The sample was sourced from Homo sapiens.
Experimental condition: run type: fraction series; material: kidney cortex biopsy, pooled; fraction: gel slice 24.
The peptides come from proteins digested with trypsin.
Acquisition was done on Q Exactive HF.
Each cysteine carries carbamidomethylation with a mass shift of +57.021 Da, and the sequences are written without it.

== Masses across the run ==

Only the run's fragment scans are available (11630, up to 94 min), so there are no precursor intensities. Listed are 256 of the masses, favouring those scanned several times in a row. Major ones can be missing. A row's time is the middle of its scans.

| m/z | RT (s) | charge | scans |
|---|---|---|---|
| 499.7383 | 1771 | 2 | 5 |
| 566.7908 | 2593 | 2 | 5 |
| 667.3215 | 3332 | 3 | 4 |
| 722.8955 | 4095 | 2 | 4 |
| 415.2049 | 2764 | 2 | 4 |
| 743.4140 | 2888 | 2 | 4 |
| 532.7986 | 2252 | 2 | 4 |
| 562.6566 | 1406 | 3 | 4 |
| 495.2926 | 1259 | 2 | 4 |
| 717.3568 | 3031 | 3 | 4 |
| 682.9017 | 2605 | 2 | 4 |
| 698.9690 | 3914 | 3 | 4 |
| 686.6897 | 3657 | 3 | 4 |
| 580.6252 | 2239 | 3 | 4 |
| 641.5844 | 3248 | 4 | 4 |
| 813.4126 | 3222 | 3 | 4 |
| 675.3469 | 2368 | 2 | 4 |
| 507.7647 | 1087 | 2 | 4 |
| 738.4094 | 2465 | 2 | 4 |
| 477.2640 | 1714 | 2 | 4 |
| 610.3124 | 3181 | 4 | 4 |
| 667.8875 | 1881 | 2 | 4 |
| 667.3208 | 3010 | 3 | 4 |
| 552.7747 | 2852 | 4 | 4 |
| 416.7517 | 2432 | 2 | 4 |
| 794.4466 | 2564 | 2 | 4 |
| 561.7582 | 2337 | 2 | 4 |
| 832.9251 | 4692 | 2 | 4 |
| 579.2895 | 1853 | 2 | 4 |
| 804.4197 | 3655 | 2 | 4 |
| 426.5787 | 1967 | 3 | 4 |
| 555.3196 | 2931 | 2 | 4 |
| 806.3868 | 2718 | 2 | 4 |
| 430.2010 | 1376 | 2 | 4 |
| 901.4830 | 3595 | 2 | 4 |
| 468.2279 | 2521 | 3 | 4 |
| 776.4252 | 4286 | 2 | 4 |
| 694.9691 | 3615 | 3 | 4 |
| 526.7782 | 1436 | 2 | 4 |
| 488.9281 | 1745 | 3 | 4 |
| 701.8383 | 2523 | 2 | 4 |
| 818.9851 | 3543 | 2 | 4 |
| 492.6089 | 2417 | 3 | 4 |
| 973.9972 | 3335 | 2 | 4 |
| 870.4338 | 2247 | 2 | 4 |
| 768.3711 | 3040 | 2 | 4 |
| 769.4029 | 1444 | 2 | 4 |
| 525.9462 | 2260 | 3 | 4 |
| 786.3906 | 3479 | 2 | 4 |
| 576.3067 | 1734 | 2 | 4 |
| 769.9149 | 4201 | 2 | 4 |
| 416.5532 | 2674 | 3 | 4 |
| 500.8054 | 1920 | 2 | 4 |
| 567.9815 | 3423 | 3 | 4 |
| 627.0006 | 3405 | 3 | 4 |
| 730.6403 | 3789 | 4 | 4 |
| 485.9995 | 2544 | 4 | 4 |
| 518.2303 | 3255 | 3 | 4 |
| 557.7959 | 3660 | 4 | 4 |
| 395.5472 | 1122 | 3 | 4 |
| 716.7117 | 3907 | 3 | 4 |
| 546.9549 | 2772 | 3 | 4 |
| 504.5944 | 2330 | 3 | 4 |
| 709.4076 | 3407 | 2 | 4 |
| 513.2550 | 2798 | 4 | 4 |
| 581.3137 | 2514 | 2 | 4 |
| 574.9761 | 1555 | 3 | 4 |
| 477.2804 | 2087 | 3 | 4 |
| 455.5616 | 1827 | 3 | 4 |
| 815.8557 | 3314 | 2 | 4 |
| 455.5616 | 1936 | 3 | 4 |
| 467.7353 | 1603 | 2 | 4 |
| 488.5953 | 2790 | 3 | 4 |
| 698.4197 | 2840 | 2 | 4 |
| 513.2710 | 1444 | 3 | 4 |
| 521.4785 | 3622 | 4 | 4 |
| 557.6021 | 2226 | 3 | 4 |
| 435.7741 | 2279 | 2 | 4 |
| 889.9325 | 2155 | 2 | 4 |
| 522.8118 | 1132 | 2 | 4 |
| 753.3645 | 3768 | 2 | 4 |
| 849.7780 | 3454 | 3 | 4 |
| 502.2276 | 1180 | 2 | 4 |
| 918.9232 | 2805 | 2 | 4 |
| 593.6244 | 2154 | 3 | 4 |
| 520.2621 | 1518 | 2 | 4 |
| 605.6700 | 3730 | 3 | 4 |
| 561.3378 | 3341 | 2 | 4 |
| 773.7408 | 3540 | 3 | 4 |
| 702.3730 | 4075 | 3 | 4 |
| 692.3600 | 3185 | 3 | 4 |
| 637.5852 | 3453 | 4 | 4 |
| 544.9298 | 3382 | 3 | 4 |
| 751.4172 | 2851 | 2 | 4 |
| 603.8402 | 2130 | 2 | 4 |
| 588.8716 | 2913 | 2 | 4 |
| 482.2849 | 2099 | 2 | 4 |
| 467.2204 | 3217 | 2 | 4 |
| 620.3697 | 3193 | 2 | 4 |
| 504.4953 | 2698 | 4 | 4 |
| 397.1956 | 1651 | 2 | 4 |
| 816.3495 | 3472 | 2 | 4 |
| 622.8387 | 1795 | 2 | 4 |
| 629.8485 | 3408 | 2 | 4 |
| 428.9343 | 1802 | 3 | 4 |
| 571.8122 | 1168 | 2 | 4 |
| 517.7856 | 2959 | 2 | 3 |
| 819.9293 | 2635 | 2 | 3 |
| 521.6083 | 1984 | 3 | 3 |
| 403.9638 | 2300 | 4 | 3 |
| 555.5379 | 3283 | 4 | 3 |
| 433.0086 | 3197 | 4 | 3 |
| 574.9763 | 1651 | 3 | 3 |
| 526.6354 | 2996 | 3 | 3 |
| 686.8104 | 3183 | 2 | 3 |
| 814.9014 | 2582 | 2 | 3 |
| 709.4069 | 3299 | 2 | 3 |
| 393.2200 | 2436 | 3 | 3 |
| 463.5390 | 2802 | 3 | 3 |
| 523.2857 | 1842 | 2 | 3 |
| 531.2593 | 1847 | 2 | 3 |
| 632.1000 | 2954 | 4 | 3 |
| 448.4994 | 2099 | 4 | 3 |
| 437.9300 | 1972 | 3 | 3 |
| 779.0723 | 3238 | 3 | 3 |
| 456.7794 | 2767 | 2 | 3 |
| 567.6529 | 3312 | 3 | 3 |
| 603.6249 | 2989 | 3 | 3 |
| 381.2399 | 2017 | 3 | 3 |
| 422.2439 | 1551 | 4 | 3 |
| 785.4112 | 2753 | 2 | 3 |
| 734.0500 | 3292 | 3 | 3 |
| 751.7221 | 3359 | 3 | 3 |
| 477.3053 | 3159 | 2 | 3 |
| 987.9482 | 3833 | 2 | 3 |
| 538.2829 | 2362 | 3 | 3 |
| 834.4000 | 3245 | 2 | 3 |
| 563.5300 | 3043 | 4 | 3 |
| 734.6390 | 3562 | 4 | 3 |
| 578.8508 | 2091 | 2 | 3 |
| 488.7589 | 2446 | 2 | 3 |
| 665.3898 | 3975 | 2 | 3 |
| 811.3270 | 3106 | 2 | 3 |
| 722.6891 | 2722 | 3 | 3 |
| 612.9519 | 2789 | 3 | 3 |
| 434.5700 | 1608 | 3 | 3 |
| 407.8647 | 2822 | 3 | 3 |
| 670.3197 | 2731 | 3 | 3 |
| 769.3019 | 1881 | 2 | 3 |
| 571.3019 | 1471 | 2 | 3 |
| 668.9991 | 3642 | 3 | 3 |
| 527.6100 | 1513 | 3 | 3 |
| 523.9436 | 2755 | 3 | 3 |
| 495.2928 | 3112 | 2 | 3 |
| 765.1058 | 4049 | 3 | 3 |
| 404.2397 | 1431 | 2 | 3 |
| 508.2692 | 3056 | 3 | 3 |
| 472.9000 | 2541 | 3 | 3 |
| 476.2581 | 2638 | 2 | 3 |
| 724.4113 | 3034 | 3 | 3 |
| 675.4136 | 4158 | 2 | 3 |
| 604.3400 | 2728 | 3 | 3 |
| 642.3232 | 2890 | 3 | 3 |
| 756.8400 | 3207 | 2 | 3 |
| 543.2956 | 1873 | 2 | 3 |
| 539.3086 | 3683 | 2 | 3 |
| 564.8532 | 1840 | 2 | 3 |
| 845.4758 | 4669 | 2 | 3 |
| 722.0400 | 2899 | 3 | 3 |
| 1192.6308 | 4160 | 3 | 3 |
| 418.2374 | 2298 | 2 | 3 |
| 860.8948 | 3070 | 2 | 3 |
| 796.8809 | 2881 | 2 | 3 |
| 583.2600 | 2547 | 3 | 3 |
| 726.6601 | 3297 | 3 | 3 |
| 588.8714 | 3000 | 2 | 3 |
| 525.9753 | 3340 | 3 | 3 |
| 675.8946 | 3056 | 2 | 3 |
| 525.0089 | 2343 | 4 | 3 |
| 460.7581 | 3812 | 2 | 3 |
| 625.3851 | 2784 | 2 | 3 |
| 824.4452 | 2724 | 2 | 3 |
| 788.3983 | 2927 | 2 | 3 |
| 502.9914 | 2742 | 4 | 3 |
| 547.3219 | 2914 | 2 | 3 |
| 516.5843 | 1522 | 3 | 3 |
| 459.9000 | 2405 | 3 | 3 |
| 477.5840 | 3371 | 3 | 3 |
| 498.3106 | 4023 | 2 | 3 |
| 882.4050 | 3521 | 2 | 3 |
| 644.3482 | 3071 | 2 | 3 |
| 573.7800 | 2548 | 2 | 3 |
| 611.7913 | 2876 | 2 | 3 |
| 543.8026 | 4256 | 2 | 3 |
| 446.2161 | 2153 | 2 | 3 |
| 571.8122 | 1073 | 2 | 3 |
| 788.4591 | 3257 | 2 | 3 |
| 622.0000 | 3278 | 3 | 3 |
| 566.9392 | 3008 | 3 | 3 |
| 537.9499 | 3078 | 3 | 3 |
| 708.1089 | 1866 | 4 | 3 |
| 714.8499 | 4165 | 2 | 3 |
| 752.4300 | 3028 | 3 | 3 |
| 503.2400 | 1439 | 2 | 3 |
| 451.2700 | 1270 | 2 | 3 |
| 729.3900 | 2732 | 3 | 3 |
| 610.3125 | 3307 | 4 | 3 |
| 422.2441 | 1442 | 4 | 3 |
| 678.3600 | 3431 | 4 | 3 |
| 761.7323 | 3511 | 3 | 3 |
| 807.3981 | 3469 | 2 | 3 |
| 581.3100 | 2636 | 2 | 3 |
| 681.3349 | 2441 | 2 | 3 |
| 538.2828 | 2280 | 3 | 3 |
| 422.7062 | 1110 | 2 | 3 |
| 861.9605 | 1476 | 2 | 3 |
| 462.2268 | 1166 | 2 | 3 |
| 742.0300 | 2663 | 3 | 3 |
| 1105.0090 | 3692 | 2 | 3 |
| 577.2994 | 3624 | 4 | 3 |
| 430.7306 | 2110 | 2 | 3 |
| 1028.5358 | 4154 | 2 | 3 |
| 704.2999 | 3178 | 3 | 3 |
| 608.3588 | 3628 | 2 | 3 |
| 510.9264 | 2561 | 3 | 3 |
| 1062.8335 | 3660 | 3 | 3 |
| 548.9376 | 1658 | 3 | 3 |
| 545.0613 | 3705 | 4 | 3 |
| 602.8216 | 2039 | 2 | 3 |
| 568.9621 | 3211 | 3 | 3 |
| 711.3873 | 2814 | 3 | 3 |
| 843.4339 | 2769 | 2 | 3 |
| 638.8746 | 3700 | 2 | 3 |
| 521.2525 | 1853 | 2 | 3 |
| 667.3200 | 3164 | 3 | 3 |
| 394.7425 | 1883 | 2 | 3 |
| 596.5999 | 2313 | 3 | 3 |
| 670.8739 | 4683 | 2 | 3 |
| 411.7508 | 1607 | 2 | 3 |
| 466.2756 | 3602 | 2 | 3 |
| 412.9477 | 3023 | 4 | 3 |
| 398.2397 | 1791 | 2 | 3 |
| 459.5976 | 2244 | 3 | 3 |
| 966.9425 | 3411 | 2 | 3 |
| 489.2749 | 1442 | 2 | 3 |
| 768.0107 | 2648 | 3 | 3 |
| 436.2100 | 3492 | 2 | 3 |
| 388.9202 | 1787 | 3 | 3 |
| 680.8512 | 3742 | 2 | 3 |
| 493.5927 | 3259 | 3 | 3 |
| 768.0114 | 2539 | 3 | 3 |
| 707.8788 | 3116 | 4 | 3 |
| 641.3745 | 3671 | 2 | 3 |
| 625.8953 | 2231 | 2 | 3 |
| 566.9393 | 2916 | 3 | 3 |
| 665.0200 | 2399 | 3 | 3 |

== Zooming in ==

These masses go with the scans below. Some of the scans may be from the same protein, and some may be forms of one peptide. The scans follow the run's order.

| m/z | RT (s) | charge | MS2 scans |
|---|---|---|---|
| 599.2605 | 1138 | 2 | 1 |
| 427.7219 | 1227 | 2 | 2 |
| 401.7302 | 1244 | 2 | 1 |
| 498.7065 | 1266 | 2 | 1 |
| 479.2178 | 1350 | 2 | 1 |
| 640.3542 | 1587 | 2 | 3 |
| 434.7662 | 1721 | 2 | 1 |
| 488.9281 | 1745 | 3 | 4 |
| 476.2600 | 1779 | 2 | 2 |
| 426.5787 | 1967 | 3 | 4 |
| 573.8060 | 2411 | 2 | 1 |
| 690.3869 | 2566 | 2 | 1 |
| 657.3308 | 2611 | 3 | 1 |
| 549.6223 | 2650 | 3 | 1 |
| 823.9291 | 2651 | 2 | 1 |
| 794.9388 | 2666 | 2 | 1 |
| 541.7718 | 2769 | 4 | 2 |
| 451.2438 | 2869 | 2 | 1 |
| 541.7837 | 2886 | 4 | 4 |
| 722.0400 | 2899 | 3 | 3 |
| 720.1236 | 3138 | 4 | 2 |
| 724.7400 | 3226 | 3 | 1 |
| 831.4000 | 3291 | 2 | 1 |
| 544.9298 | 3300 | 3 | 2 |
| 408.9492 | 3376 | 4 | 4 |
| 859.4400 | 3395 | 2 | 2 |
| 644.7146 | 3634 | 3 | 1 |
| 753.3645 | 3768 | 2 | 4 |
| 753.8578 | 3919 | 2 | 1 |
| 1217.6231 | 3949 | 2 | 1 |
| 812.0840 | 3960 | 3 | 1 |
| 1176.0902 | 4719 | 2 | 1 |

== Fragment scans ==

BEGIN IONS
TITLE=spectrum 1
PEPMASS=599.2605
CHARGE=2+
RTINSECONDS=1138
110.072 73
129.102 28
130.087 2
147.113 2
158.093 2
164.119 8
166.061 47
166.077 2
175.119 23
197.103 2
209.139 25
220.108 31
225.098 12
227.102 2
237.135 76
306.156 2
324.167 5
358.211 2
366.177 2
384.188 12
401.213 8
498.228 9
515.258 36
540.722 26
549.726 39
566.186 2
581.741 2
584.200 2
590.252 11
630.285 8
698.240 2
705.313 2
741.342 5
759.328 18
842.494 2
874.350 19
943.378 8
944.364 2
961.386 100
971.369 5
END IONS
What each peak is: 175.119: y1 | 401.213: y3 | 515.258: y4 | 630.285: y5 | 759.328: y6 | 874.350: y7 | 961.386: y8 | 549.726: y9 2+ | 237.135: b2 | 324.167: b3 | 158.093: y1-NH3 | 384.188: y3-NH3 | 498.228: y4-NH3 | 943.378: y8-H2O | 944.364: y8-NH3 | 540.722: y9-H2O 2+ | 306.156: b3-H2O | 209.139: a2 | 590.252: parent-H2O 2+ | 197.103: internal-HS-CO | 225.098: internal-HS | 227.102: internal-PE | 110.072: immonium H
Rank 1: VHSDEDNPER, probability 0.99
Source protein: LYR motif-containing protein 9 (LYRM9, A8MSI8)

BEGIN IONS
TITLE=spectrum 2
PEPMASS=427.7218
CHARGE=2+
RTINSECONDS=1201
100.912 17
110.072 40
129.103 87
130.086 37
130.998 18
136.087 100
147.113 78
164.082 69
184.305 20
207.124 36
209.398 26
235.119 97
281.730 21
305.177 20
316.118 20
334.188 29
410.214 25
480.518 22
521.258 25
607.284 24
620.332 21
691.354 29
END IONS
What each peak is: 147.113: y1 | 521.258: y5 | 620.332: y6 | 164.082: b1 | 235.119: b2 | 334.188: b3 | 607.284: b6 | 129.103: y1-H2O | 130.086: y1-NH3 | 136.087: a1 | 207.124: a2 | 110.072: immonium H
Rank 1: [+26.0157]-HAVSEGTK, probability 0.90
Source protein: Histone H2B type 1-D (H2BC5, P58876) (or a close relative)

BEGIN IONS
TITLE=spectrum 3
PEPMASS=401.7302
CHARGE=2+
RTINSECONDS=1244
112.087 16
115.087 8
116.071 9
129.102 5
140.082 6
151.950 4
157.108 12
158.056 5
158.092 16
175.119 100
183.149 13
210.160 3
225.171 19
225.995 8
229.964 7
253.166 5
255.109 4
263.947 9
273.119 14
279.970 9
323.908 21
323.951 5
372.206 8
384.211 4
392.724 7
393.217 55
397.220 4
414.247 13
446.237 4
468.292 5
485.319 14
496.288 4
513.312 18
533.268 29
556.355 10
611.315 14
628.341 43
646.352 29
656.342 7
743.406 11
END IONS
What each peak is: 175.119: y1 | 446.237: y4 | 533.268: y5 | 646.352: y6 | 414.247: b4 | 513.312: b5 | 628.341: b6 | 157.108: y1-H2O | 158.092: y1-NH3 | 273.119: y2-NH3 | 253.166: b2-NH3 | 397.220: b4-NH3 | 496.288: b5-NH3 | 611.315: b6-NH3 | 485.319: a5 | 392.724: parent-H2O 2+ | 393.217: parent-NH3 2+ | 112.087: immonium R-NH3
Rank 1: RISGVDR, probability 0.99
Source protein: NADH dehydrogenase [ubiquinone] 1 alpha subcomplex subunit 1 (NDUFA1, O15239)

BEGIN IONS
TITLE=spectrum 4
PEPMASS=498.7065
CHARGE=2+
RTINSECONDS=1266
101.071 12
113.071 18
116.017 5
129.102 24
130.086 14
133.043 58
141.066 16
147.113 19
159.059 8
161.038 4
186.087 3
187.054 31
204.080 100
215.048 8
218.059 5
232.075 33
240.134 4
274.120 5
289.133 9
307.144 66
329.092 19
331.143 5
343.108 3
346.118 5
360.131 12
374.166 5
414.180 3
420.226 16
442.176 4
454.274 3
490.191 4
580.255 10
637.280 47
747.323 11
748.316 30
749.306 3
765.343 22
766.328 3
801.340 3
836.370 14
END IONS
What each peak is: 147.113: y1 | 307.144: y2 | 420.226: y3 | 580.255: y4 | 637.280: y5 | 765.343: y6 | 836.370: y7 | 232.075: b2 | 360.131: b3 | 129.102: y1-H2O | 130.086: y1-NH3 | 289.133: y2-H2O | 748.316: y6-NH3 | 343.108: b3-NH3 | 133.043: a1 | 204.080: a2 | 490.191: parent-NH3 2+ | 186.087: internal-QG | 218.059: internal-GC | 274.120: internal-CI | 331.143: internal-GCI | 346.118: internal-QGC | 101.071: immonium Q
Rank 1: CAQGCICK, probability 0.99
Source protein: Metallothionein-2 (MT2A, P02795) (or a close relative)

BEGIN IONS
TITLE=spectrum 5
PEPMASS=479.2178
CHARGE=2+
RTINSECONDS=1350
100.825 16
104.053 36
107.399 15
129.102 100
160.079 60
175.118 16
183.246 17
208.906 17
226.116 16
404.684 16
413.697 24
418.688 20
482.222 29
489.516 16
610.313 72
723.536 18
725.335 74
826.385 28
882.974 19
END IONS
What each peak is: 175.118: y1 | 482.222: y3 | 610.313: y4 | 725.335: y5 | 826.385: y6 | 413.697: y6 2+ | 104.053: immonium M
Rank 1: MTDKCFR, probability 0.99
Source protein: Mitochondrial import inner membrane translocase subunit Tim13 (TIMM13, Q9Y5L4)

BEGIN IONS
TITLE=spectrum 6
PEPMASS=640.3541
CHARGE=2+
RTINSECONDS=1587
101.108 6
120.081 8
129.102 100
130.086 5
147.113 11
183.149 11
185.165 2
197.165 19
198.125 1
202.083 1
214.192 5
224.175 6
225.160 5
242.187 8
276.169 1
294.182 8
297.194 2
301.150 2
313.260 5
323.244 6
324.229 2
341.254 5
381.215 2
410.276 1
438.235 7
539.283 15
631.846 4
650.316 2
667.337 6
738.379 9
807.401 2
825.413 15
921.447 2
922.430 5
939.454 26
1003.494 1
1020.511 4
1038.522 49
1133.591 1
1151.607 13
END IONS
What each peak is: 147.113: y1 | 294.182: y2 | 381.215: y3 | 438.235: y4 | 539.283: y5 | 667.337: y6 | 738.379: y7 | 825.413: y8 | 939.454: y9 | 1038.522: y10 | 1151.607: y11 | 242.187: b2 | 341.254: b3 | 1133.591: b11 | 129.102: y1-H2O | 130.086: y1-NH3 | 276.169: y2-H2O | 650.316: y6-NH3 | 807.401: y8-H2O | 921.447: y9-H2O | 922.430: y9-NH3 | 1020.511: y10-H2O | 224.175: b2-H2O | 225.160: b2-NH3 | 323.244: b3-H2O | 324.229: b3-NH3 | 101.108: a1 | 214.192: a2 | 313.260: a3 | 631.846: parent-NH3 2+ | 202.083: internal-NS | 301.150: internal-VNS | 120.081: immonium F
Rank 1: KIVNSAQTGSFK, probability 0.99
Source protein: ATP synthase F(0) complex subunit g, mitochondrial (ATP5MG, O75964)

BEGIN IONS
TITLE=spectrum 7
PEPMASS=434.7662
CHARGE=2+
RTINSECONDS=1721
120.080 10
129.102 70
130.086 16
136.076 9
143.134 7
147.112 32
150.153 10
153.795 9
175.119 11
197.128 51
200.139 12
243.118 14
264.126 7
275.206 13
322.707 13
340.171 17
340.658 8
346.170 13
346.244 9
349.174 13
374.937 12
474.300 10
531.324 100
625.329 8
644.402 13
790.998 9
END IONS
What each peak is: 147.112: y1 | 275.206: y2 | 346.244: y3 | 474.300: y4 | 531.324: y5 | 644.402: y6 | 322.707: y6 2+ | 129.102: y1-H2O | 130.086: y1-NH3 | 197.128: a2 | 200.139: internal-AK
Rank 1: [-17.0265]-QIIGQAKK, probability 0.99
Source protein: Cytochrome c oxidase subunit NDUFA4 (NDUFA4, O00483)

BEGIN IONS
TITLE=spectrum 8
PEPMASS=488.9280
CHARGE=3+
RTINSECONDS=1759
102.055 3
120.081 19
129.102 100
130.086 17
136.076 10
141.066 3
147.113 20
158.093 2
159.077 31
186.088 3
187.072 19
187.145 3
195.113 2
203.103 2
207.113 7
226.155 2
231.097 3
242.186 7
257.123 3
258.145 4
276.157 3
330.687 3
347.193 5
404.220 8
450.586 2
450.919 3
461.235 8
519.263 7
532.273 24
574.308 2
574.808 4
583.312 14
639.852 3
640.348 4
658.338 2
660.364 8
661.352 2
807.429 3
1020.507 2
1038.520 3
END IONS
What each peak is: 147.113: y1 | 276.157: y2 | 347.193: y3 | 461.235: y4 | 532.273: y5 | 660.364: y6 | 330.687: y6 2+ | 807.429: y7 | 404.220: y7 2+ | 519.263: y9 2+ | 583.312: y10 2+ | 639.852: y11 2+ | 450.586: y12 3+ | 187.072: b2 | 658.338: b6 | 129.102: y1-H2O | 130.086: y1-NH3 | 258.145: y2-H2O | 1020.507: y9-NH3 | 574.308: y10-H2O 2+ | 574.808: y10-NH3 2+ | 159.077: a2 | 158.093: internal-AN-CO | 186.088: internal-AN | 203.103: internal-TE-CO | 231.097: internal-TE | 242.186: internal-LK | 257.123: internal-ANA | 102.055: immonium E | 120.081: immonium F | 450.919: y12 3+ iso1 | 640.348: y11 2+ iso1
Rank 1: DALKTEFKANAEK, probability 0.99
Source protein: ATP synthase F(1) complex subunit epsilon, mitochondrial (ATP5F1E, P56381)

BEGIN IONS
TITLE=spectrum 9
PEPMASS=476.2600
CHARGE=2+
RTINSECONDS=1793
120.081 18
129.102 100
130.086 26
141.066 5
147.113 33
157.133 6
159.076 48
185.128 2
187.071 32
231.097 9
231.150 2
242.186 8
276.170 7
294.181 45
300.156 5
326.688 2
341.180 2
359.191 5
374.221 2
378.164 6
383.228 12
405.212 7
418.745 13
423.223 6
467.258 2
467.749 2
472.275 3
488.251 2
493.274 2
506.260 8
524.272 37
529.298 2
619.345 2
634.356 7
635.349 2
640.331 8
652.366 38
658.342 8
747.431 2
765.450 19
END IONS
Compared with scan 8, the neutral mass is about 513.26 Da lighter. Shared peaks include scan 8's b2, b6 and y1. Shifted by that mass, divided by the ion's charge: scan 8's y7 to 294.181 (y2 here), y10 2+ to 326.688 (y5 2+ here), y11 2+ to 383.228 (y6 2+ here).
What each peak is: 147.113: y1 | 294.181: y2 | 423.223: y3 | 524.272: y4 | 652.366: y5 | 326.688: y5 2+ | 765.450: y6 | 383.228: y6 2+ | 418.745: y7 2+ | 187.071: b2 | 300.156: b3 | 529.298: b5 | 658.342: b6 | 129.102: y1-H2O | 130.086: y1-NH3 | 276.170: y2-H2O | 405.212: y3-H2O | 506.260: y4-H2O | 634.356: y5-H2O | 374.221: y6-H2O 2+ | 640.331: b6-H2O | 159.076: a2 | 467.258: parent-H2O 2+ | 467.749: parent-NH3 2+ | 157.133: internal-AL-CO | 185.128: internal-AL | 231.097: internal-TE | 242.186: internal-LK | 341.180: internal-KTE-H2O | 359.191: internal-KTE | 378.164: internal-TEF | 472.275: internal-LKTE | 120.081: immonium F
Rank 1: DALKTEFK, probability 0.99
Source protein: ATP synthase F(1) complex subunit epsilon, mitochondrial (ATP5F1E, P56381) (or a close relative)

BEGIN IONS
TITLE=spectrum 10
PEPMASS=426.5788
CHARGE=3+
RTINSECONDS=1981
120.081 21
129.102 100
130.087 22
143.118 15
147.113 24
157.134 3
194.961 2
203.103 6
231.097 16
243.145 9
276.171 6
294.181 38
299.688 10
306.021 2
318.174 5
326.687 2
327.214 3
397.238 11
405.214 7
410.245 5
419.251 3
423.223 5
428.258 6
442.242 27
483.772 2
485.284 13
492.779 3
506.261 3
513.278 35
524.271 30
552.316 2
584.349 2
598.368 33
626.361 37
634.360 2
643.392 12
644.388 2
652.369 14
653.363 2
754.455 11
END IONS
Compared with scan 9, the neutral mass is about 326.21 Da heavier. Shared peaks include that scan's y1, y2, y3, y4, y5 and y5 2+. Moved by the same mass: that scan's b2 to 513.278 (b5 here), b3 to 626.361 (b6 here).
What each peak is: 147.113: y1 | 294.181: y2 | 423.223: y3 | 524.271: y4 | 652.369: y5 | 326.687: y5 2+ | 327.214: b3 | 442.242: b4 | 513.278: b5 | 626.361: b6 | 754.455: b7 | 428.258: b8 2+ | 492.779: b9 2+ | 129.102: y1-H2O | 130.087: y1-NH3 | 276.171: y2-H2O | 405.214: y3-H2O | 506.261: y4-H2O | 634.360: y5-H2O | 318.174: y5-NH3 2+ | 419.251: b8-H2O 2+ | 483.772: b9-H2O 2+ | 143.118: a2 | 485.284: a5 | 598.368: a6 | 203.103: internal-TE-CO | 231.097: internal-TE | 120.081: immonium F
Rank 1: AVRDALKTEFK, probability 0.99
Source protein: ATP synthase F(1) complex subunit epsilon, mitochondrial (ATP5F1E, P56381)

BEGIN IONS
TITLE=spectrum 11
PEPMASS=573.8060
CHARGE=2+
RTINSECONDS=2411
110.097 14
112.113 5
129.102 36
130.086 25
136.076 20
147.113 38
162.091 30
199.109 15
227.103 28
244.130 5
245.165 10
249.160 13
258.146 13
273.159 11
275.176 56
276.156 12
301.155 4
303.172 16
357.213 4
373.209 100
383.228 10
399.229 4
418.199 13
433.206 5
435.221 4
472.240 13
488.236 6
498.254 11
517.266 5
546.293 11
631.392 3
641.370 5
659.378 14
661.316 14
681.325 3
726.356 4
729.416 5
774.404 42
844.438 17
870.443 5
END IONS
What each peak is: 147.113: y1 | 276.156: y2 | 373.209: y3 | 488.236: y4 | 729.416: y6 | 844.438: y7 | 303.172: b2 | 418.199: b3 | 546.293: b4 | 659.378: b5 | 774.404: b6 | 129.102: y1-H2O | 130.086: y1-NH3 | 258.146: y2-H2O | 641.370: b5-H2O | 112.113: a1 | 275.176: a2 | 199.109: internal-PE-CO | 227.103: internal-PE | 244.130: internal-DK | 357.213: internal-DKI | 472.240: internal-DKID | 136.076: immonium Y
Rank 1: [+26.0157]-LYDKIDPEK, probability 0.85
Source protein: Acyl carrier protein, mitochondrial (NDUFAB1, O14561)

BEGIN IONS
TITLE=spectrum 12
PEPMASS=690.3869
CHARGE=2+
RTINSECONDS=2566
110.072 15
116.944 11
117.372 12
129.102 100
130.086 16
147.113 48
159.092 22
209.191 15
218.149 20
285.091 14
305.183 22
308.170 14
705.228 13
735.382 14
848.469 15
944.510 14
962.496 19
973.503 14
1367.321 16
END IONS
What each peak is: 147.113: y1 | 218.149: y2 | 305.183: y3 | 944.510: y9 | 735.382: b7 | 848.469: b8 | 962.496: b9 | 129.102: y1-H2O | 130.086: y1-NH3
Rank 1: PPQLQNGLNLSAK, probability 0.99
Source protein: Phosphoenolpyruvate carboxykinase, cytosolic [GTP] (PCK1, P35558)

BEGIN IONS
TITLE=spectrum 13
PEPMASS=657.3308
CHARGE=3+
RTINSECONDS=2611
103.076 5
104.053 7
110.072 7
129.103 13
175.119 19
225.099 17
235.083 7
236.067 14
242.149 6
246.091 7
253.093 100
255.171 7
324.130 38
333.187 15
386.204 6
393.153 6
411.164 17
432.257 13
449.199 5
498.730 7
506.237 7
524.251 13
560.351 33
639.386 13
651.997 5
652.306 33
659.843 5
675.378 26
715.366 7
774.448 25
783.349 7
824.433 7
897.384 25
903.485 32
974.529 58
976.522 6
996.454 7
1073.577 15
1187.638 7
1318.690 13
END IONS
What each peak is: 175.119: y1 | 333.187: y3 | 432.257: y4 | 560.351: y5 | 675.378: y6 | 774.448: y7 | 903.485: y8 | 974.529: y9 | 1073.577: y10 | 1187.638: y11 | 1318.690: y12 | 659.843: y12 2+ | 253.093: b2 | 324.130: b3 | 411.164: b4 | 524.251: b5 | 652.306: b6 | 783.349: b7 | 897.384: b8 | 449.199: b8 2+ | 996.454: b9 | 498.730: b9 2+ | 715.366: y13-NH3 2+ | 235.083: b2-H2O | 393.153: b4-H2O | 506.237: b5-H2O | 225.099: a2 | 242.149: internal-IQ | 246.091: internal-MN | 104.053: immonium M | 110.072: immonium H
Rank 1: DHASIQMNVAEVDKVTGR, probability 0.99
Source protein: Small ribosomal subunit protein eS21 (RPS21, P63220)

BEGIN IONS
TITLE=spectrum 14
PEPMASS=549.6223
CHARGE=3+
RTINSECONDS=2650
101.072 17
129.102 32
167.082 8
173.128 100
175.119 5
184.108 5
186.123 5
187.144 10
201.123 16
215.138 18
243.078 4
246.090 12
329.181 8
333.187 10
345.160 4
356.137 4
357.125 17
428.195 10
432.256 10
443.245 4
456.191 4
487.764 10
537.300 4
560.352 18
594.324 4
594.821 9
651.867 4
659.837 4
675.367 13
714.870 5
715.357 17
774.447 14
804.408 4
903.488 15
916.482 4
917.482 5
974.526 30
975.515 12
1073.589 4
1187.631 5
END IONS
Compared with scan 13, the neutral mass is about 323.13 Da lighter. Recurring here: that scan's y5, y6, y7, y8, y9, y10, y11 and y12 2+. Shifted by that mass: that scan's b5 to 201.123 (b2 here), b6 to 329.181 (b3 here).
What each peak is: 175.119: y1 | 333.187: y3 | 432.256: y4 | 560.352: y5 | 675.367: y6 | 774.447: y7 | 903.488: y8 | 974.526: y9 | 487.764: y9 2+ | 1073.589: y10 | 537.300: y10 2+ | 1187.631: y11 | 594.324: y11 2+ | 659.837: y12 2+ | 201.123: b2 | 329.181: b3 | 443.245: y8-H2O 2+ | 714.870: y13-H2O 2+ | 715.357: y13-NH3 2+ | 173.128: a2 | 246.090: internal-MN | 345.160: internal-MNV | 101.072: immonium Q
Rank 1: SIQMNVAEVDKVTGR, probability 0.99
Source protein: Small ribosomal subunit protein eS21 (RPS21, P63220)

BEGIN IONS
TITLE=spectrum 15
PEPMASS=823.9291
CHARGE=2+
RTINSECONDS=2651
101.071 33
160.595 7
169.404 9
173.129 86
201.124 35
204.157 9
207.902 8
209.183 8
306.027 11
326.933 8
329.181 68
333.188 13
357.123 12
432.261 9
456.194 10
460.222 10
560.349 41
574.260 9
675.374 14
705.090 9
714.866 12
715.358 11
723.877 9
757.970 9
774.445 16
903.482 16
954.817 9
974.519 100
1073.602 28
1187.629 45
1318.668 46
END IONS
Same neutral mass as scan 14, at another charge and at about the same time. Recurring here: scan 14's y4, y5, y6, y7, y8, y9, y10 and y11.
What each peak is: 333.188: y3 | 432.261: y4 | 560.349: y5 | 675.374: y6 | 774.445: y7 | 903.482: y8 | 974.519: y9 | 1073.602: y10 | 1187.629: y11 | 1318.668: y12 | 723.877: y13 2+ | 201.124: b2 | 329.181: b3 | 460.222: b4 | 574.260: b5 | 714.866: y13-H2O 2+ | 715.358: y13-NH3 2+ | 173.129: a2 | 101.071: immonium Q
Rank 1: SIQMNVAEVDKVTGR, probability 0.99
Source protein: Small ribosomal subunit protein eS21 (RPS21, P63220)

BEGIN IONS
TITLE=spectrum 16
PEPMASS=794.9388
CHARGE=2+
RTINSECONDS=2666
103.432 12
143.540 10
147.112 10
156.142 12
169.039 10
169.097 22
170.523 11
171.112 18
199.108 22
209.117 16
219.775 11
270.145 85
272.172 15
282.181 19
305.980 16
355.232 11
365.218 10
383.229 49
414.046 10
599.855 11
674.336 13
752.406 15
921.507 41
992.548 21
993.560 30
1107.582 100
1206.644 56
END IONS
What each peak is: 272.172: y2 | 921.507: y8 | 992.548: y9 | 1107.582: y10 | 1206.644: y11 | 199.108: b2 | 270.145: b3 | 383.229: b4 | 365.218: b4-H2O | 171.112: a2 | 355.232: a4 | 169.097: internal-PA | 282.181: internal-PAL
Rank 1: TPALVN[+0.9840]AAVTYSKPR, probability 0.40
Source protein: ATP synthase F(0) complex subunit g, mitochondrial (ATP5MG, O75964), if the peptide is right

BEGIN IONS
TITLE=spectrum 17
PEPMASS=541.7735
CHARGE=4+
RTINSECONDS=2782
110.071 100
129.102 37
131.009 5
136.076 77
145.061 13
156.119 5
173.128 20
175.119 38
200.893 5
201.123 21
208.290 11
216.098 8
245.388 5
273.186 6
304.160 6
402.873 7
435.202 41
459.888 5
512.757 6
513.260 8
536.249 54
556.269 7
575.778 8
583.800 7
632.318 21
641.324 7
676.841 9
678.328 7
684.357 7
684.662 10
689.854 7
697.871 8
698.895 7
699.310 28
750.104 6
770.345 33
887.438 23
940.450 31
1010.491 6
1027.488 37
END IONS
What each peak is: 175.119: y1 | 304.160: y2 | 435.202: y3 | 536.249: y4 | 699.310: y5 | 770.345: y6 | 940.450: y8 | 1027.488: y9 | 632.318: y11 2+ | 201.123: b2 | 641.324: b13 2+ | 697.871: b14 2+ | 173.128: a2 | 145.061: internal-SG | 216.098: internal-SGA | 110.071: immonium H | 136.076: immonium Y
Rank 1: ISGASEKDIVHSGLAYTMER, probability 0.99
Source protein: Glutamate dehydrogenase 1, mitochondrial (GLUD1, P00367)

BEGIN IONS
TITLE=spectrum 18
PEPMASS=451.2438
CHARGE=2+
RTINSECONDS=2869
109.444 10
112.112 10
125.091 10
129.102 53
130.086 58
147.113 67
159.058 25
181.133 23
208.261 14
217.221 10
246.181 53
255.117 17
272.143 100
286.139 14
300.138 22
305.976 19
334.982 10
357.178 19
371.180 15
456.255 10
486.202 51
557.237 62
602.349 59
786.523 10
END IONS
What each peak is: 147.113: y1 | 246.181: y2 | 602.349: y6 | 300.138: b2 | 371.180: b3 | 486.202: b4 | 557.237: b5 | 129.102: y1-H2O | 130.086: y1-NH3 | 159.058: a1 | 272.143: a2 | 286.139: internal-DAV | 357.178: internal-ADAV
Rank 1: [+26.0157]-CLADAVVK, probability 0.90
Source protein: MICOS complex subunit MIC10 (MICOS10, Q5TGZ0)

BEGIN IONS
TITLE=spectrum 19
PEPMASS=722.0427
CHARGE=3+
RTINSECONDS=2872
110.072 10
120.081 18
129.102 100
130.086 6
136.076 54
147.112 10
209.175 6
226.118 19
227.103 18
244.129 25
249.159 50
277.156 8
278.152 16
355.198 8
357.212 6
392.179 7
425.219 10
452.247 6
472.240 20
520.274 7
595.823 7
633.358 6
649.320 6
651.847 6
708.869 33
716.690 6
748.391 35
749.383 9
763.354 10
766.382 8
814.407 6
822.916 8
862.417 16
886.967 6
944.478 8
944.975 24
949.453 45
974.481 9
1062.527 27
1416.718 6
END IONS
What each peak is: 147.112: y1 | 278.152: y2 | 425.219: y3 | 649.320: y5 | 763.354: y6 | 862.417: y7 | 949.453: y8 | 1062.527: y9 | 595.823: y10 2+ | 1416.718: y12 | 708.869: y12 2+ | 766.382: y13 2+ | 822.916: y14 2+ | 886.967: y15 2+ | 944.478: y16 2+ | 277.156: b2 | 392.179: b3 | 520.274: b4 | 633.358: b5 | 748.391: b6 | 974.481: b8 | 651.847: b11 2+ | 129.102: y1-H2O | 130.086: y1-NH3 | 814.407: y14-NH3 2+ | 249.159: a2 | 227.103: internal-PE | 244.129: internal-DK | 355.198: internal-PEK | 357.212: internal-DKI | 472.240: internal-DKID | 110.072: immonium H | 120.081: immonium F | 136.076: immonium Y
Rank 1: LYDKIDPEKLSVNSHFMK, probability 0.99
Source protein: Acyl carrier protein, mitochondrial (NDUFAB1, O14561)

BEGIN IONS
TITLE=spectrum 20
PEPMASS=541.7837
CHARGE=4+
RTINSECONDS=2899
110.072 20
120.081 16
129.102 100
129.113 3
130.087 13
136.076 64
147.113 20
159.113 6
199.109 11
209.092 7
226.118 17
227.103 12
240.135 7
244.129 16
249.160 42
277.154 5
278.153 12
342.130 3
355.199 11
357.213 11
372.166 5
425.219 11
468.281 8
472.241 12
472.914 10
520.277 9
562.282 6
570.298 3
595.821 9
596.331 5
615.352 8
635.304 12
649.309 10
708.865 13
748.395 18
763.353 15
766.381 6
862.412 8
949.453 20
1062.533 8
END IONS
Same neutral mass as scan 19, at another charge and at about the same time. The peaks in common include that scan's y5, y6, y7, y8, y9, y10 2+, y12 2+ and y13 2+.
What each peak is: 147.113: y1 | 278.153: y2 | 425.219: y3 | 562.282: y4 | 649.309: y5 | 763.353: y6 | 862.412: y7 | 949.453: y8 | 1062.533: y9 | 595.821: y10 2+ | 708.865: y12 2+ | 472.914: y12 3+ | 766.381: y13 2+ | 277.154: b2 | 520.277: b4 | 748.395: b6 | 129.102: y1-H2O | 130.087: y1-NH3 | 615.352: b5-H2O | 249.160: a2 | 199.109: internal-PE-CO | 209.092: internal-PE-H2O | 227.103: internal-PE | 244.129: internal-DK | 342.130: internal-DPE | 355.199: internal-PEK | 357.213: internal-DKI | 372.166: internal-SHF | 468.281: internal-PEKL | 472.241: internal-DKID | 110.072: immonium H | 120.081: immonium F | 136.076: immonium Y
Rank 1: LYDKIDPEKLSVNSHFMK, probability 0.99
Source protein: Acyl carrier protein, mitochondrial (NDUFAB1, O14561)

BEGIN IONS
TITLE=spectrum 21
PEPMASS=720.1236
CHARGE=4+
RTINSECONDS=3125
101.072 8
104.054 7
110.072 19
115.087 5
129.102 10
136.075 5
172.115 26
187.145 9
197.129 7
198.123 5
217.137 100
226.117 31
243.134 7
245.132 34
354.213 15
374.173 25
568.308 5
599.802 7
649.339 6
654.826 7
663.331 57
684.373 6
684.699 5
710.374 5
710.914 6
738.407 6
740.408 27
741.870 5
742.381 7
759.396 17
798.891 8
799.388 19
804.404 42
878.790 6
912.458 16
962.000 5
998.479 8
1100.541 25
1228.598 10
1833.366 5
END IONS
What each peak is: 804.404: y8 | 998.479: y10 | 599.802: y12 2+ | 649.339: y13 2+ | 741.870: y16 2+ | 798.891: y17 2+ | 912.458: y19 2+ | 962.000: y20 2+ | 684.373: y21 3+ | 759.396: y23 3+ | 245.132: b2 | 374.173: b3 | 740.408: y8-CH4SO | 217.137: a2 | 198.123: internal-PQ-CO | 226.117: internal-PQ | 243.134: internal-LE | 354.213: internal-PQK | 101.072: immonium Q | 104.054: immonium M | 110.072: immonium H
Rank 1: MLEIDPQKVNINGGAVSLGHPIGM[+15.9949]SGAR, probability 0.90
Source protein: Acetyl-CoA acetyltransferase, mitochondrial (ACAT1, P24752)

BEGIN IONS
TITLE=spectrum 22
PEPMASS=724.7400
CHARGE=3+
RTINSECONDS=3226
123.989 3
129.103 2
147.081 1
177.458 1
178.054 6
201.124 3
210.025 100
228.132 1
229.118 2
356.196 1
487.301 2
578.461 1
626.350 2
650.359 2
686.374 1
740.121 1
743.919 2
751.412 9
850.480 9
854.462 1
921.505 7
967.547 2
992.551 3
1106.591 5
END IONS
What each peak is: 487.301: y4 | 650.359: y5 | 751.412: y6 | 850.480: y7 | 921.505: y8 | 992.551: y9 | 1106.591: y10 | 743.919: y14 2+ | 229.118: b2 | 686.374: b6 | 854.462: b8 | 967.547: b9 | 626.350: b12 2+ | 201.124: a2
Rank 1: N[+0.9840]LVEKTPALVNAAVTYSKPR, probability 0.95
Source protein: ATP synthase F(0) complex subunit g, mitochondrial (ATP5MG, O75964)

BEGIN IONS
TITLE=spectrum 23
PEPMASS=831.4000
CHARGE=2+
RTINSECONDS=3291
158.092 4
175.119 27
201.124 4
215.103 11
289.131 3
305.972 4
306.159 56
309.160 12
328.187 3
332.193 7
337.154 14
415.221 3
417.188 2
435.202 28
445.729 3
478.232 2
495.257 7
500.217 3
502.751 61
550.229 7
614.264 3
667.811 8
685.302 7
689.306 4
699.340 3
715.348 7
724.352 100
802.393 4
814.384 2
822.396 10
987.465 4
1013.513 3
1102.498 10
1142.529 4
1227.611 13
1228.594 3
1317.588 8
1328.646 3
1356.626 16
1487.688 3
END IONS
What each peak is: 175.119: y1 | 306.159: y2 | 435.202: y3 | 550.229: y4 | 445.729: y7 2+ | 502.751: y8 2+ | 667.811: y11 2+ | 724.352: y12 2+ | 215.103: b2 | 328.187: b3 | 415.221: b4 | 1487.688: b13 | 158.092: y1-NH3 | 289.131: y2-NH3 | 417.188: y3-H2O | 689.306: y5-NH3 | 802.393: y6-NH3 | 987.465: y8-NH3 | 1102.498: y9-NH3 | 1317.588: y11-NH3 | 715.348: y12-H2O 2+ | 822.396: parent-H2O 2+ | 201.124: internal-IS
Rank 1: VDISQDNALRDEMR, probability 0.99
Source protein: SH3 domain-binding glutamic acid-rich-like protein 3 (SH3BGRL3, Q9H299)

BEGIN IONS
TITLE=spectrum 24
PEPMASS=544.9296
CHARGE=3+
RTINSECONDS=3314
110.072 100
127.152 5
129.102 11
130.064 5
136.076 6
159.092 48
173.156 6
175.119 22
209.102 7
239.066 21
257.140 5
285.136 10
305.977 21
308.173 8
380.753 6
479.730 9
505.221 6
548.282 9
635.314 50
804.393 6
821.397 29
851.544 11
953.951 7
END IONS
What each peak is: 175.119: y1 | 548.282: y4 | 635.314: y5 | 821.397: y6 | 479.730: y7 2+ | 308.173: b3 | 209.102: y3-H2O 2+ | 257.140: internal-HF-CO | 285.136: internal-HF | 505.221: internal-HFGY | 110.072: immonium H | 136.076: immonium Y | 159.092: immonium W
Rank 1: VAHFGYHWSLMER, probability 0.99
Source protein: NADH dehydrogenase [ubiquinone] 1 alpha subcomplex subunit 1 (NDUFA1, O15239)

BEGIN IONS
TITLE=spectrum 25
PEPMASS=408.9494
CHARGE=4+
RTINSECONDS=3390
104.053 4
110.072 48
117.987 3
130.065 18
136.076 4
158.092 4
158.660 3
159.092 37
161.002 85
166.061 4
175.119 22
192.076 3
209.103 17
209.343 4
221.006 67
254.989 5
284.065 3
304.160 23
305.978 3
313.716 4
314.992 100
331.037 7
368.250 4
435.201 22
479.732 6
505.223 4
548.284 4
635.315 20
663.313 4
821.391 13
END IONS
The same neutral mass as scan 24, in a different charge state. Shared peaks include scan 24's y1, y4, y5, y6 and y7 2+.
What each peak is: 175.119: y1 | 304.160: y2 | 435.201: y3 | 548.284: y4 | 635.315: y5 | 821.391: y6 | 479.732: y7 2+ | 663.313: y10 2+ | 158.092: y1-NH3 | 209.103: y3-H2O 2+ | 104.053: immonium M | 110.072: immonium H | 136.076: immonium Y | 159.092: immonium W
Rank 1: VAHFGYHWSLMER, probability 0.99
Source protein: NADH dehydrogenase [ubiquinone] 1 alpha subcomplex subunit 1 (NDUFA1, O15239)

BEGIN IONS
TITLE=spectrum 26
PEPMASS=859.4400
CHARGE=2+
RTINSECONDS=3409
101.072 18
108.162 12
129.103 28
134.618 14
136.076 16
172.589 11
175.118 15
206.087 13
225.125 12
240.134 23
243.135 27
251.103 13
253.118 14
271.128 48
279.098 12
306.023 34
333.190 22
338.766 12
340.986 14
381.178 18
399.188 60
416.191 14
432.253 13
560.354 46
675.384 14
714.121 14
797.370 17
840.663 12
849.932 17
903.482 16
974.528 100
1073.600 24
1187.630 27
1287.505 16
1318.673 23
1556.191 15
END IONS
Against scan 14, this peptide measures about 71.02 Da heavier. Recurring here: that scan's y1, y3, y4, y5, y8, y9, y10 and y11.
What each peak is: 175.118: y1 | 333.190: y3 | 432.253: y4 | 560.354: y5 | 675.384: y6 | 903.482: y8 | 974.528: y9 | 1073.600: y10 | 1187.630: y11 | 1318.673: y12 | 101.072: immonium Q
Rank 1: ASIQMNVAEVDKVTGR, probability 0.90
Source protein: Small ribosomal subunit protein eS21 (RPS21, P63220)

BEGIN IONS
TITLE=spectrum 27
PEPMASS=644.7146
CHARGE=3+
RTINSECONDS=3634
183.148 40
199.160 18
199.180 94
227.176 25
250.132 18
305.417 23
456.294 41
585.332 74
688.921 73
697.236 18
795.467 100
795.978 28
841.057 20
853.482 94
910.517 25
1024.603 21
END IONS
What each peak is: 456.294: y4 | 585.332: y5 | 795.467: y7 | 688.921: y12 2+ | 795.978: y14 2+ | 853.482: y15 2+ | 227.176: b2 | 199.180: a2
Rank 1: LLDVDNRVVLPIEAPIR, probability 0.90
Source protein: Cytochrome c oxidase subunit 2 (MT-CO2, P00403)

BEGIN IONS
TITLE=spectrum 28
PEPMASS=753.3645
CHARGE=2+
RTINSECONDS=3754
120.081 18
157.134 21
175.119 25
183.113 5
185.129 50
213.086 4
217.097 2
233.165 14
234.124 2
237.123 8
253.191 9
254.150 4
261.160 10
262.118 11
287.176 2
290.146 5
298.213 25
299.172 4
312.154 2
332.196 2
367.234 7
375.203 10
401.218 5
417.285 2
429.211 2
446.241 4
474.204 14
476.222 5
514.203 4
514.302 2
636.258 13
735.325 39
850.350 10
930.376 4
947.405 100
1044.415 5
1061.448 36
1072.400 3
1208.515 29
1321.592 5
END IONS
What each peak is: 175.119: y1 | 290.146: y2 | 476.222: y3 | 636.258: y4 | 735.325: y5 | 850.350: y6 | 947.405: y7 | 474.204: y7 2+ | 1061.448: y8 | 1208.515: y9 | 1321.592: y10 | 185.129: b2 | 298.213: b3 | 930.376: y7-NH3 | 1044.415: y8-NH3 | 157.134: a2 | 213.086: internal-PD | 233.165: internal-LF-CO | 234.124: internal-FN-CO | 261.160: internal-LF | 262.118: internal-FN | 312.154: internal-PDV | 332.196: internal-ALF | 375.203: internal-LFN | 446.241: internal-ALFN | 120.081: immonium F
Rank 1: LALFNPDVCWDR, probability 0.99
Source protein: Cytochrome c oxidase subunit NDUFA4 (NDUFA4, O00483)

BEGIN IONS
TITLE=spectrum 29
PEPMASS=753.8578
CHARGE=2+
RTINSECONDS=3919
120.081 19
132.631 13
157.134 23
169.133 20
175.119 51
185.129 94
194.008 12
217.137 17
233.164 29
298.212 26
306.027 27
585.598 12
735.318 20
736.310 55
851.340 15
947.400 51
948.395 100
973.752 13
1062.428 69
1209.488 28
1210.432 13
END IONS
Compared with scan 28, the neutral mass is about 0.99 Da heavier. Shared peaks include scan 28's b2, b3, y1, y5 and y7. Moved by the same mass: that scan's y8 to 1062.428, y9 to 1209.488.
What each peak is: 175.119: y1 | 735.318: y5 | 947.400: y7 | 1062.428: y8 | 1209.488: y9 | 185.129: b2 | 298.212: b3 | 157.134: a2 | 120.081: immonium F
Rank 1: LALFN[+0.9840]PDVCWDR, probability 0.90
Source protein: Cytochrome c oxidase subunit NDUFA4 (NDUFA4, O00483)

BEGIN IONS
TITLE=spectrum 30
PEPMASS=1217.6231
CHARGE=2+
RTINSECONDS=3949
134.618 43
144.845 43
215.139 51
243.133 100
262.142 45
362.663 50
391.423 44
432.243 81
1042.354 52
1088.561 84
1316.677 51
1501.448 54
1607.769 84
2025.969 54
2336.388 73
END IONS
What each peak is: 262.142: y2 | 432.243: y4 | 1088.561: y10 | 1316.677: y12 | 1607.769: y15 | 243.133: b2 | 215.139: a2
Rank 1: ELLQTELSGFLDAQKDVDAVDK, probability 0.90
Source protein: Protein S100-A1 (S100A1, P23297)

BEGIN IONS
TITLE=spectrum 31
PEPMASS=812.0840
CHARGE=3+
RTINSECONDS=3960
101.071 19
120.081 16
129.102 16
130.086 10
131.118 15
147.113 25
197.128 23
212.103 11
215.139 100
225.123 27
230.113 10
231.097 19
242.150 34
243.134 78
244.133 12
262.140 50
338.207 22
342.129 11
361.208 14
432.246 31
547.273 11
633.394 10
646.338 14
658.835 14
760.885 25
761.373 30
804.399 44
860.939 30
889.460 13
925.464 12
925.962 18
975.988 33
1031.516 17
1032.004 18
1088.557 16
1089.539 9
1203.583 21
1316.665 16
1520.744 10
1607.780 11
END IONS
The same neutral mass as scan 30, at another charge and at about the same time. Recurring here: scan 30's b2, y2, y4, y10, y12 and y15.
What each peak is: 147.113: y1 | 262.140: y2 | 361.208: y3 | 432.246: y4 | 547.273: y5 | 646.338: y6 | 761.373: y7 | 889.460: y8 | 1088.557: y10 | 1203.583: y11 | 1316.665: y12 | 658.835: y12 2+ | 1520.744: y14 | 760.885: y14 2+ | 1607.780: y15 | 804.399: y15 2+ | 860.939: y16 2+ | 925.464: y17 2+ | 975.988: y18 2+ | 243.134: b2 | 129.102: y1-H2O | 130.086: y1-NH3 | 244.133: y2-H2O | 225.123: b2-H2O | 338.207: b3-H2O | 215.139: a2 | 212.103: internal-QT-H2O | 230.113: internal-QT | 231.097: internal-TE | 242.150: internal-LQ | 101.071: immonium Q | 120.081: immonium F | 925.962: y17 2+ iso1
Rank 1: ELLQTELSGFLDAQKDVDAVDK, probability 0.99
Source protein: Protein S100-A1 (S100A1, P23297)

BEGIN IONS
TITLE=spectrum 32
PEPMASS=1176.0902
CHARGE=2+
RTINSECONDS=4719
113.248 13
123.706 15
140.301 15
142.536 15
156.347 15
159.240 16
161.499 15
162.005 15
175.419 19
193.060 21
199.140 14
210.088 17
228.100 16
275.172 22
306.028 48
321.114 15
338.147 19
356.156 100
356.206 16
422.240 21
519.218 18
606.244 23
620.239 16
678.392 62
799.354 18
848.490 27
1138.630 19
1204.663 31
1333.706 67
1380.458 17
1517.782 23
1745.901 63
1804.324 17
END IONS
What each peak is: 678.392: y6 | 848.490: y8 | 1204.663: y11 | 1333.706: y12 | 1745.901: y16 | 228.100: b2 | 356.156: b3 | 519.218: b4 | 606.244: b5 | 210.088: b2-H2O | 338.147: b3-H2O
Rank 1: [+42.0106]-QGQYSPMAIEEQVAVIYAGVR, probability 0.40
Source protein: ATP synthase F(1) complex subunit alpha, mitochondrial (ATP5F1A, P25705), if the peptide is right

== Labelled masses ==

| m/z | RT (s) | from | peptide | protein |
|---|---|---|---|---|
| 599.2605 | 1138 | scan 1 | VHSDEDNPER | LYRM9 |
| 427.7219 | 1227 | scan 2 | [+26.0157]-HAVSEGTK | H2BC5 (or a close relative) |
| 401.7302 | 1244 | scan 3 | RISGVDR | NDUFA1 |
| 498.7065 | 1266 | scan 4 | CAQGCICK | MT2A (or a close relative) |
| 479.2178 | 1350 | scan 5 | MTDKCFR | TIMM13 |
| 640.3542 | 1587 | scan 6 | KIVNSAQTGSFK | ATP5MG |
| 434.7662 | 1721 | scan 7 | [-17.0265]-QIIGQAKK | NDUFA4 |
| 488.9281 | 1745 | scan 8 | DALKTEFKANAEK | ATP5F1E |
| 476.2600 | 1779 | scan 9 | DALKTEFK | ATP5F1E (or a close relative) |
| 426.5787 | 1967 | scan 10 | AVRDALKTEFK | ATP5F1E |
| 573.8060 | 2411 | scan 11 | [+26.0157]-LYDKIDPEK | NDUFAB1 |
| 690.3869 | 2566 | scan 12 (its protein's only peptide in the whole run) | PPQLQNGLNLSAK | PCK1 (rests on one peptide) |
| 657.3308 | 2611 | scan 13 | DHASIQMNVAEVDKVTGR | RPS21 |
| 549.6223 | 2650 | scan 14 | SIQMNVAEVDKVTGR | RPS21 |
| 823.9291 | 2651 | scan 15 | SIQMNVAEVDKVTGR | RPS21 |
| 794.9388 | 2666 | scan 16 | TPALVN[+0.9840]AAVTYSKPR (only a guess) | ATP5MG, if the peptide is right |
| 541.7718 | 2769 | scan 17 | ISGASEKDIVHSGLAYTMER | GLUD1 |
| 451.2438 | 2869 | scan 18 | [+26.0157]-CLADAVVK | MICOS10 |
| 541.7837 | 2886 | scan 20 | LYDKIDPEKLSVNSHFMK | NDUFAB1 |
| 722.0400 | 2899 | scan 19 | LYDKIDPEKLSVNSHFMK | NDUFAB1 |
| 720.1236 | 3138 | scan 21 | MLEIDPQKVNINGGAVSLGHPIGM[+15.9949]SGAR | ACAT1 |
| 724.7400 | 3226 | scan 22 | N[+0.9840]LVEKTPALVNAAVTYSKPR | ATP5MG |
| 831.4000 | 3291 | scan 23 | VDISQDNALRDEMR | SH3BGRL3 |
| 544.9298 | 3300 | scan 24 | VAHFGYHWSLMER | NDUFA1 |
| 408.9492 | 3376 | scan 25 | VAHFGYHWSLMER | NDUFA1 |
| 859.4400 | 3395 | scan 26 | ASIQMNVAEVDKVTGR | RPS21 |
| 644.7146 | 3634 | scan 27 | LLDVDNRVVLPIEAPIR | MT-CO2 |
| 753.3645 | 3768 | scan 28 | LALFNPDVCWDR | NDUFA4 |
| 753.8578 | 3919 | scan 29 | LALFN[+0.9840]PDVCWDR | NDUFA4 |
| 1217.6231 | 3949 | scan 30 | ELLQTELSGFLDAQKDVDAVDK | S100A1 |
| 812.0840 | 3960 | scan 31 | ELLQTELSGFLDAQKDVDAVDK | S100A1 |
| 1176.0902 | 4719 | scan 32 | [+42.0106]-QGQYSPMAIEEQVAVIYAGVR (only a guess) | ATP5F1A, if the peptide is right |

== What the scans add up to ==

- Scans 3, 24 and 25: 2 peptides of NADH dehydrogenase [ubiquinone] 1 alpha subcomplex subunit 1 (NDUFA1, O15239). These scans cover residues 38-50 and 53-59 of its 70 residues.
- Scans 6 and 22: 2 peptides of ATP synthase F(0) complex subunit g, mitochondrial (ATP5MG, O75964). These scans cover residues 7-26 and 55-66 of its 103 residues. Scan 16 may belong here too.
- Scans 7, 28 and 29: 2 peptides of Cytochrome c oxidase subunit NDUFA4 (NDUFA4, O00483). These scans cover residues 4-11 and 36-47 of its 81 residues.
- Scans 8, 9 and 10: 3 peptides of ATP synthase F(1) complex subunit epsilon, mitochondrial (ATP5F1E, P56381). These scans cover residues 22-37 of its 51 residues. 1 of the peptides could also come from a close relative.
- Scans 11, 19 and 20: 2 peptides of Acyl carrier protein, mitochondrial (NDUFAB1, O14561). These scans cover residues 89-106 of its 156 residues.
- Scans 13, 14, 15 and 26: 3 peptides of Small ribosomal subunit protein eS21 (RPS21, P63220). These scans cover residues 28-45 of its 83 residues.